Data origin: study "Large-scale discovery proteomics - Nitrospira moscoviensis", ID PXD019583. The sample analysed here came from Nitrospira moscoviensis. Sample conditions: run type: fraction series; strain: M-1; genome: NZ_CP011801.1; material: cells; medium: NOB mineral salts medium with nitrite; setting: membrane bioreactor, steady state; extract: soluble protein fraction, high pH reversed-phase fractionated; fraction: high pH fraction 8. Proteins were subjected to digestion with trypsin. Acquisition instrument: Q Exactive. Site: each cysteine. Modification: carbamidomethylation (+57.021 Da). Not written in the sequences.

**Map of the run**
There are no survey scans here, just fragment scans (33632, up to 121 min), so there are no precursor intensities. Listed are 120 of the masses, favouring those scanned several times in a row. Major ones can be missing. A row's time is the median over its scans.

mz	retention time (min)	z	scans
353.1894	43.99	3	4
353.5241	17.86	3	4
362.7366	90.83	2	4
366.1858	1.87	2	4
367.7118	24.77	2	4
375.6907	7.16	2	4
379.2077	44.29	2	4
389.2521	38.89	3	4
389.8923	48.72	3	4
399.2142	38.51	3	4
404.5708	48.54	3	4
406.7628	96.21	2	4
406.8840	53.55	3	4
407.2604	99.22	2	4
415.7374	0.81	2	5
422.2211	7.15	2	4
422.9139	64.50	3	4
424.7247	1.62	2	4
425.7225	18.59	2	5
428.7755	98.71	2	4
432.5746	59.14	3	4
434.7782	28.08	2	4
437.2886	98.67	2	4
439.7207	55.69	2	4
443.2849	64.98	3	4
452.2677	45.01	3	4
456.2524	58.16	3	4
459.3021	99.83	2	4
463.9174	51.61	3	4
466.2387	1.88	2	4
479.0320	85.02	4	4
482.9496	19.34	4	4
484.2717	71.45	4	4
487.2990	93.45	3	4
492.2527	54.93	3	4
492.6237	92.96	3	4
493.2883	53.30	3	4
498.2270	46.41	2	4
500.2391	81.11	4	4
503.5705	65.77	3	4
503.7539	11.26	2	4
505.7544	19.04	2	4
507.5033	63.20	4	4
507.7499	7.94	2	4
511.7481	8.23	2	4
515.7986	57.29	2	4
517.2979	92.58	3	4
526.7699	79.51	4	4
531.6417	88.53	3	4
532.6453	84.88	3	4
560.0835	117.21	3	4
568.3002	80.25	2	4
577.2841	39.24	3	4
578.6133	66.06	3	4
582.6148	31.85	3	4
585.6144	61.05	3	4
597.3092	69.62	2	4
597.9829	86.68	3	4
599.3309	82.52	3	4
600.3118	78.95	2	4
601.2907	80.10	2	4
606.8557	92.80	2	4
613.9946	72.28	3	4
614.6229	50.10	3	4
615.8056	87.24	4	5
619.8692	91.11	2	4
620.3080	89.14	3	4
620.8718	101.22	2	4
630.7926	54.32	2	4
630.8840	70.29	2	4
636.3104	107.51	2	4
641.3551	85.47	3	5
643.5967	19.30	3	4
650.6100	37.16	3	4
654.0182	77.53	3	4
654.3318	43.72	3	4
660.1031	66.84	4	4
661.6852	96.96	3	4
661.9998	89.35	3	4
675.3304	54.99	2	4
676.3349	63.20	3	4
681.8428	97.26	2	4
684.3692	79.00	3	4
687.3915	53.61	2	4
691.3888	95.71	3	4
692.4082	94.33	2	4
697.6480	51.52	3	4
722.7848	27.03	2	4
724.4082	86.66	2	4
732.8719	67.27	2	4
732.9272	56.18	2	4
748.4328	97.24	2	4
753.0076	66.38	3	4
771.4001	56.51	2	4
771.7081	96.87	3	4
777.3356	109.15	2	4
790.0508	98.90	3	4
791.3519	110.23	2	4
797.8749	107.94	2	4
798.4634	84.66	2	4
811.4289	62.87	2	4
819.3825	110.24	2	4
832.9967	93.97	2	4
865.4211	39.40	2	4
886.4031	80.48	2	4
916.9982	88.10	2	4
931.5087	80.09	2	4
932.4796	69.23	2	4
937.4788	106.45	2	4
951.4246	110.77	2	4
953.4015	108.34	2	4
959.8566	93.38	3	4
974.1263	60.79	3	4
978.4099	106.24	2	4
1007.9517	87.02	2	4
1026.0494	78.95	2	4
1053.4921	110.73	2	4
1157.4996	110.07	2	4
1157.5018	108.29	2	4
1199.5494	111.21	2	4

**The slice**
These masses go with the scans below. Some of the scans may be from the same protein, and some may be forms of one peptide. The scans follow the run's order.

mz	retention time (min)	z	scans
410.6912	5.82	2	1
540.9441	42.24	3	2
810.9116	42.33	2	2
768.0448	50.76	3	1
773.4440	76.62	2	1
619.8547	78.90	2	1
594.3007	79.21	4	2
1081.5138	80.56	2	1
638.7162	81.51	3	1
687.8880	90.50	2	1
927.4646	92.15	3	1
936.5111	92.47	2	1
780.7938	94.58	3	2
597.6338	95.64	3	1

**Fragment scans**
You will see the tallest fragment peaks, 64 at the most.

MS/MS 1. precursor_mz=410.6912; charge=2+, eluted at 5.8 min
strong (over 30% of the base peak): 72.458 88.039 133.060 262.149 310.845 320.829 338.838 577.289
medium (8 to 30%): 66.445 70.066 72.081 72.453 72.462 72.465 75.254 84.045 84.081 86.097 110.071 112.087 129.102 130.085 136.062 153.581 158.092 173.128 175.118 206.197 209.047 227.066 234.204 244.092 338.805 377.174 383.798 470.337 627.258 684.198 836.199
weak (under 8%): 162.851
Interpreted peaks:
175.118,y1
262.149,y2
377.174,y3
577.289,y5
244.092,b2
158.092,y1-NH3
227.066,b2-NH3
88.039,a1
84.045,imm Q-NH3
86.097,imm L/I
112.087,imm R-NH3
Top candidate: DQSLDSR
Confidence: confident, 98%

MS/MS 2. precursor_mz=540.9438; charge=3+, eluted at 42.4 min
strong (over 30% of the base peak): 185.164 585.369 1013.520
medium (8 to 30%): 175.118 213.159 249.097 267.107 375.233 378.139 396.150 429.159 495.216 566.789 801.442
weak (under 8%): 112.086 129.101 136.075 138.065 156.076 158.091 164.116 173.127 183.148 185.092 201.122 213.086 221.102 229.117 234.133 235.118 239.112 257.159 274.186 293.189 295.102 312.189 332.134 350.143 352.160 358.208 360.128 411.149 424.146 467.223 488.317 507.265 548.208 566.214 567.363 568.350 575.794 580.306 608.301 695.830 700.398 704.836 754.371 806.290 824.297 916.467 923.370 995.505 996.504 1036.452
Interpreted peaks:
175.118,y1
274.186,y2
375.233,y3
488.317,y4
585.369,y5
293.189,y5^2
700.398,y6
801.442,y7
916.467,y8
1013.520,y9
507.265,y9^2
575.794,y10^2
704.836,y12^2
754.371,y13^2
213.159,b2
608.301,b5
1036.452,b9
158.091,y1-NH3
257.159,y2-NH3
358.208,y3-NH3
567.363,y5-H2O
995.505,y9-H2O
996.504,y9-NH3
566.789,y10-H2O^2
695.830,y12-H2O^2
185.164,a2
580.306,a5
173.127,int(TV-CO)
185.092,int(PD-CO)
201.122,int(TV)
213.086,int(PD)
229.117,int(VE)
235.118,int(HP)
239.112,int(EH-CO)
249.097,int(EH-H2O)
267.107,int(EH)
312.189,int(PLT)
350.143,int(HPD)
378.139,int(EEH-H2O)
396.150,int(EEH)
429.159,int(PDTD)
495.216,int(VEEH)
112.086,imm R-NH3
Top candidate: LVEEHPDTDPLTVR
Confidence: confident, 99%

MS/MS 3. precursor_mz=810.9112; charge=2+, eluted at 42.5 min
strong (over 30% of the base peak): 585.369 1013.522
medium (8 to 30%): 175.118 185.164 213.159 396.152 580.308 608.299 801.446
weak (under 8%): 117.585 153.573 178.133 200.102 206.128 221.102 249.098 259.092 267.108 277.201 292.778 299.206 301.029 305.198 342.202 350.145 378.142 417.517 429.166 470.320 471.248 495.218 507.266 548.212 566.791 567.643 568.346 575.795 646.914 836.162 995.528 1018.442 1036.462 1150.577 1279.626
The same neutral mass as scan 2, in a different charge state and at about the same time. The peaks in common include that scan's b5, b9, y1, y5, y7, y9, y9^2 and y10^2.
Interpreted peaks:
175.118,y1
585.369,y5
801.446,y7
1013.522,y9
507.266,y9^2
1150.577,y10
575.795,y10^2
1279.626,y11
213.159,b2
342.202,b3
471.248,b4
608.299,b5
1036.462,b9
568.346,y5-NH3
566.791,y10-H2O^2
1018.442,b9-H2O
185.164,a2
580.308,a5
249.098,int(EH-H2O)
259.092,int(EE)
267.108,int(EH)
350.145,int(HPD)
378.142,int(EEH-H2O)
396.152,int(EEH)
495.218,int(VEEH)
Top candidate: LVEEHPDTDPLTVR
Confidence: confident, 99%

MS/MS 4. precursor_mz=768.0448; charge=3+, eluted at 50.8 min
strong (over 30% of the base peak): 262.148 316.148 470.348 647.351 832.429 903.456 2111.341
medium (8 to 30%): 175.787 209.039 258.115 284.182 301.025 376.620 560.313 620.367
Interpreted peaks:
262.148,y2
560.313,y5
647.351,y6
832.429,y8
903.456,y9
316.148,b3
Top candidate: ISDAPSGGEQASVSLAGQSAQVSR
Confidence: fairly confident, 90%

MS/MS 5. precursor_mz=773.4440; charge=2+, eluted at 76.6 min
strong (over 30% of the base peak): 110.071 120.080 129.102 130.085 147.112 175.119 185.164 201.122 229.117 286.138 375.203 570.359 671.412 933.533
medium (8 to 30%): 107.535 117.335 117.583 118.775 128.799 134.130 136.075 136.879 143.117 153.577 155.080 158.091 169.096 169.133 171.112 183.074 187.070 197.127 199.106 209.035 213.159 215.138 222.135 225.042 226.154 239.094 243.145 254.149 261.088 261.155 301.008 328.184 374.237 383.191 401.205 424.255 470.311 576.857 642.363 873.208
Interpreted peaks:
147.112,y1
261.155,y2
374.237,y3
570.359,y5
933.533,y8
229.117,b2
286.138,b3
129.102,y1-H2O
130.085,y1-NH3
243.145,y2-H2O
201.122,a2
424.255,int(PVLN)
136.075,imm Y
Top candidate: VEGLTLYVTPVLNK
Confidence: confident, 99%

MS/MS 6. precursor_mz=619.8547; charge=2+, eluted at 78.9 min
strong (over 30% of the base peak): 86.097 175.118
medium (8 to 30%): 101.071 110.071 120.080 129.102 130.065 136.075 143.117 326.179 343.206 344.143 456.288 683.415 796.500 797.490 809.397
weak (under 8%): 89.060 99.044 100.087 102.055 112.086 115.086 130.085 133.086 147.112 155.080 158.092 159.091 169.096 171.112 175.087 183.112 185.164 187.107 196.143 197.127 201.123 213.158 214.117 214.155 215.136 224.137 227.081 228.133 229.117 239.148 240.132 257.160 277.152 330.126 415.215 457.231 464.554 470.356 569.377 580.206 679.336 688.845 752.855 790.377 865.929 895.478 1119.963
Interpreted peaks:
175.118,y1
343.206,y3
456.288,y4
569.377,y5
683.415,y6
796.500,y7
229.117,b2
344.143,b3
158.092,y1-NH3
326.179,y3-NH3
201.123,a2
169.096,int(PA)
185.164,int(VL-CO)
213.158,int(VL)
228.133,int(LN)
330.126,int(DDV)
86.097,imm L/I
112.086,imm R-NH3
Top candidate: LDDVLNLIPAR
Confidence: confident, 99%

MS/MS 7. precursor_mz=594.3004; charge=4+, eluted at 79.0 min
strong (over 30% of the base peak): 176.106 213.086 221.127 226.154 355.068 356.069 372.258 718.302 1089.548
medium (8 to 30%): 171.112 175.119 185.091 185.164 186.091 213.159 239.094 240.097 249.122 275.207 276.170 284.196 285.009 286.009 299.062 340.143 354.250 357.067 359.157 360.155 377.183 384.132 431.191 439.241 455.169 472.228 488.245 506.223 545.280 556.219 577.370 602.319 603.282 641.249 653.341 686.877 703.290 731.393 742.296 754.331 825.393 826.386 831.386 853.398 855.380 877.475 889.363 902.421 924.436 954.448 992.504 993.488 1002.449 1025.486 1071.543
Interpreted peaks:
275.207,y2
372.258,y3
602.319,y5
877.475,y7
439.241,y7^2
992.504,y8
1089.548,y9
545.280,y9^2
686.877,y12^2
249.122,b2
703.290,b6
889.363,b7
1002.449,b8
354.250,y3-H2O
488.245,y8-NH3^2
1071.543,y9-H2O
221.127,a2
284.196,int(IVA)
340.143,int(MHA)
359.157,int(KDD)
360.155,int(PDF)
384.132,int(DMH)
455.169,int(DMHA)
506.223,int(DFKD)
718.302,int(PDFKDD)
Top candidate: FTDMHAWIVALPDFKDDPKK
Confidence: confident, 99%

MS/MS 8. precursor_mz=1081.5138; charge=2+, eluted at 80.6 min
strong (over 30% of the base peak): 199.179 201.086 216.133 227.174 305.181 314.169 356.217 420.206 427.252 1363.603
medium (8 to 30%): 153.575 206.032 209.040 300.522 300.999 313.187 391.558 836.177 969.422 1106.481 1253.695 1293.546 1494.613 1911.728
Interpreted peaks:
305.181,y3
420.206,y4
969.422,y8
1106.481,y9
1363.603,y11
1494.613,y12
227.174,b2
356.217,b3
427.252,b4
199.179,a2
201.086,int(EA)
216.133,int(SK)
313.187,int(AIQ)
314.169,int(LEA)
Top candidate: ILEAIQMAWHEEYQDSKA
Confidence: confident, 99%

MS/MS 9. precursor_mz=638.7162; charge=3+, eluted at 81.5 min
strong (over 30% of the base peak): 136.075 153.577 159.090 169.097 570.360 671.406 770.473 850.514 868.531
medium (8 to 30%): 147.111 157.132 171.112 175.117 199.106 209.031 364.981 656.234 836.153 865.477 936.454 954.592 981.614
Interpreted peaks:
147.111,y1
570.360,y5
671.406,y6
770.473,y7
868.531,b8
981.614,b9
850.514,b8-H2O
171.112,int(GL)
199.106,int(TP)
136.075,imm Y
Top candidate: VLRVEGLTLYVTPVLNK
Confidence: fairly confident, 90%

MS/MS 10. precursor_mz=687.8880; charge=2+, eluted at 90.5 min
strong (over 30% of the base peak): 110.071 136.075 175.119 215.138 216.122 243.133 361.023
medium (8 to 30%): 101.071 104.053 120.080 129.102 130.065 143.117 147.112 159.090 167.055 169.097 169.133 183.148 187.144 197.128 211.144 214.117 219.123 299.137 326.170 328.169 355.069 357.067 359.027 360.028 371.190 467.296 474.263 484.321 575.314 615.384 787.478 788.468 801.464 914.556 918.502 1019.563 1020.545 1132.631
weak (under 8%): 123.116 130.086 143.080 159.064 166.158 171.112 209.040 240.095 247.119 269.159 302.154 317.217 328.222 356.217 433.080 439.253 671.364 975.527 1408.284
Interpreted peaks:
175.119,y1
484.321,y4
787.478,y7
1019.563,y9
243.133,b2
356.217,b3
467.296,y4-NH3
439.253,b4-H2O
215.138,a2
328.222,a3
104.053,imm M
120.080,imm F
Top candidate: IEITMVGFPVIR
Confidence: fairly confident, 90%

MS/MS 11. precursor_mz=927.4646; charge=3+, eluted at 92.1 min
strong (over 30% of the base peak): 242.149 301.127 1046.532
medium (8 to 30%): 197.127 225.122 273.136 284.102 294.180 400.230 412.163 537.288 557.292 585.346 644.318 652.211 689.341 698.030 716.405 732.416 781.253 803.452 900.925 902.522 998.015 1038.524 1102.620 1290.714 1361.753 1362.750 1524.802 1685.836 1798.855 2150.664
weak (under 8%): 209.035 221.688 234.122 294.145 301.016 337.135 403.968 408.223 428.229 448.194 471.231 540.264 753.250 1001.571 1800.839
Interpreted peaks:
400.230,y3
585.346,y5
732.416,y6
803.452,y7
902.522,y8
1102.620,y10
1290.714,y12
1361.753,y13
1524.802,y14
998.015,y18^2
1046.532,y19^2
242.149,b2
428.229,b3
689.341,b5
225.122,b2-NH3
197.127,int(PV)
273.136,int(WN-CO)
294.180,int(PPV)
301.127,int(WN)
408.223,int(PPVN)
448.194,int(WNF)
1362.750,y13+i
Top candidate: LQWNFPPVNCYASTTVVAFGKPQR
Confidence: confident, 99%

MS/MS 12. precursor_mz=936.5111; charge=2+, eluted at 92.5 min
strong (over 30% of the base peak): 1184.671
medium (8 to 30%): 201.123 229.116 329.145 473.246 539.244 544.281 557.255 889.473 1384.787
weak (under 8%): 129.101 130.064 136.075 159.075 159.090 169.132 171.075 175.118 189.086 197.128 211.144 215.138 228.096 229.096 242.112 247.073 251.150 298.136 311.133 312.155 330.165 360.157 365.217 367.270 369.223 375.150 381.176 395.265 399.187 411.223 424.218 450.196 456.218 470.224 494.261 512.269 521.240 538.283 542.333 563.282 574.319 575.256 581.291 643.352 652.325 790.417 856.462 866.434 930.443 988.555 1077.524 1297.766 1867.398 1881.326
Interpreted peaks:
175.118,y1
473.246,y5
544.281,y6
643.352,y7
790.417,y8
889.473,y9
988.555,y10
1184.671,y12
1297.766,y13
1384.787,y14
229.116,b2
330.165,b3
575.256,b6
456.218,y5-NH3
312.155,b3-H2O
399.187,b4-H2O
470.224,b5-H2O
557.255,b6-H2O
201.123,a2
159.075,int(SA)
169.132,int(PV-CO)
171.075,int(TS-H2O)
189.086,int(TS)
197.128,int(PV)
211.144,int(IP)
215.138,int(IT)
242.112,int(PSG)
395.265,int(PVVV)
542.333,int(PVVVF)
Top candidate: DITSASIPVVVFVAPSGGR
Confidence: confident, 99%

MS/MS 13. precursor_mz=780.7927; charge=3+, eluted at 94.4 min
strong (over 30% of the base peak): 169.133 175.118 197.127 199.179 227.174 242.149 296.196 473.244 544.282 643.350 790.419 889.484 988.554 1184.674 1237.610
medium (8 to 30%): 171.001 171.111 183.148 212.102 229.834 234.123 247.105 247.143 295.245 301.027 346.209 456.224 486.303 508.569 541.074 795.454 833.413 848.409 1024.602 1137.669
Interpreted peaks:
175.118,y1
473.244,y5
544.282,y6
643.350,y7
790.419,y8
889.484,y9
988.554,y10
1184.674,y12
227.174,b2
1024.602,b10-H2O
199.179,a2
169.133,int(PV-CO)
171.111,int(VA)
197.127,int(PV)
247.143,int(VF)
296.196,int(PVV)
346.209,int(VVF)
Top candidate: LIIKDITSASIPVVVFVAPSGGR at M+1
Confidence: fairly confident, 90%

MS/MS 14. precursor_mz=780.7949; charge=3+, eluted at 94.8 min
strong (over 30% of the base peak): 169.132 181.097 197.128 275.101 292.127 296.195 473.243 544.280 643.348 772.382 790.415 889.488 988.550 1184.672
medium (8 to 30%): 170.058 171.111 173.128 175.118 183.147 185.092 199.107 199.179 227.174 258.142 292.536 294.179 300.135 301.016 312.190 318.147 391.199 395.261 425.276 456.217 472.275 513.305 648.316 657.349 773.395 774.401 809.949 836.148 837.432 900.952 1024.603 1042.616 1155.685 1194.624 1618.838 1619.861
Interpreted peaks:
175.118,y1
473.243,y5
544.280,y6
643.348,y7
790.415,y8
889.488,y9
988.550,y10
1184.672,y12
227.174,b2
1042.616,b10
1155.685,b11
456.217,y5-NH3
773.395,y8-NH3
1024.603,b10-H2O
199.179,a2
296.195,int(PVV)
395.261,int(PVVV)
774.401,y8-NH3+i
Top candidate: LIIKDITSASIPVVVFVAPSGGR at M+1
Confidence: fairly confident, 90%

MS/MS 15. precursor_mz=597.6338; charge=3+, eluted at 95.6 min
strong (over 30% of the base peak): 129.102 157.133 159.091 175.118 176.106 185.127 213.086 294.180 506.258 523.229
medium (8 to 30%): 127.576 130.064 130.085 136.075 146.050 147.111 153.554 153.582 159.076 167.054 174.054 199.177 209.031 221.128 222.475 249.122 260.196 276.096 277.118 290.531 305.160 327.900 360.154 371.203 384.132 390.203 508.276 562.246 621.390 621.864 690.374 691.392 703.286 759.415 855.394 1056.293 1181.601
Compared with scan 7, this peptide measures about 583.29 Da lighter. Shared peaks include scan 7's b2 and b6. Shifted by that mass: scan 7's y7 to 294.180 (y2 here), y9 to 506.258 (y4 here).
Interpreted peaks:
147.111,y1
294.180,y2
506.258,y4
690.374,y6
249.122,b2
703.286,b6
129.102,y1-H2O
130.085,y1-NH3
221.128,a2
360.154,int(PDF)
371.203,int(AWI)
384.132,int(DMH)
159.091,imm W
Top candidate: FTDMHAWIVALPDFK
Confidence: fairly confident, 90%

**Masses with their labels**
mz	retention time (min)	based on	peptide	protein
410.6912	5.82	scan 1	DQSLDSR	lepB
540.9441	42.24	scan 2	LVEEHPDTDPLTVR	iscX
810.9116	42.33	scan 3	LVEEHPDTDPLTVR	iscX
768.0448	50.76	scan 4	ISDAPSGGEQASVSLAGQSAQVSR	lepB
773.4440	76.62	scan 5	VEGLTLYVTPVLNK	Membrane-bound serine protease (A0A0K2G882)
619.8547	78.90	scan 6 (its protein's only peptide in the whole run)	LDDVLNLIPAR	cobD (rests on one peptide)
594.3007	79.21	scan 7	FTDMHAWIVALPDFKDDPKK	iscX
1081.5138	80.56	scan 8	ILEAIQMAWHEEYQDSKA	iscX
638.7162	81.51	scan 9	VLRVEGLTLYVTPVLNK	Membrane-bound serine protease (A0A0K2G882)
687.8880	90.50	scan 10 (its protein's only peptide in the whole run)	IEITMVGFPVIR	Putative Disulfide oxidoreductase dsbA (A0A0K2G7R3) (rests on one peptide)
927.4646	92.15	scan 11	LQWNFPPVNCYASTTVVAFGKPQR	lepB
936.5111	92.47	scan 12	DITSASIPVVVFVAPSGGR	Membrane-bound serine protease (A0A0K2G882)
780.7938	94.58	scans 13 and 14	LIIKDITSASIPVVVFVAPSGGR at M+1	Membrane-bound serine protease (A0A0K2G882)
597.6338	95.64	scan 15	FTDMHAWIVALPDFK	iscX

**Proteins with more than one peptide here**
- Scans 1, 4 and 11: 3 peptides of Signal peptidase I (lepB, A0A0K2GFH6). These scans cover residues 13-36, 99-122 and 206-212 of its 253 residues.
- Scans 2, 3, 7, 8 and 15: 4 peptides of Iron-sulfur cluster assembly protein IscX (iscX, A0A0K2GIC7). These scans cover residues 15-48 and 53-70 of its 70 residues.
- Scans 5, 9, 12, 13 and 14: 4 peptides of Membrane-bound serine protease (NITMOv2_0376, A0A0K2G882). These scans cover residues 89-111 and 427-443 of its 446 residues.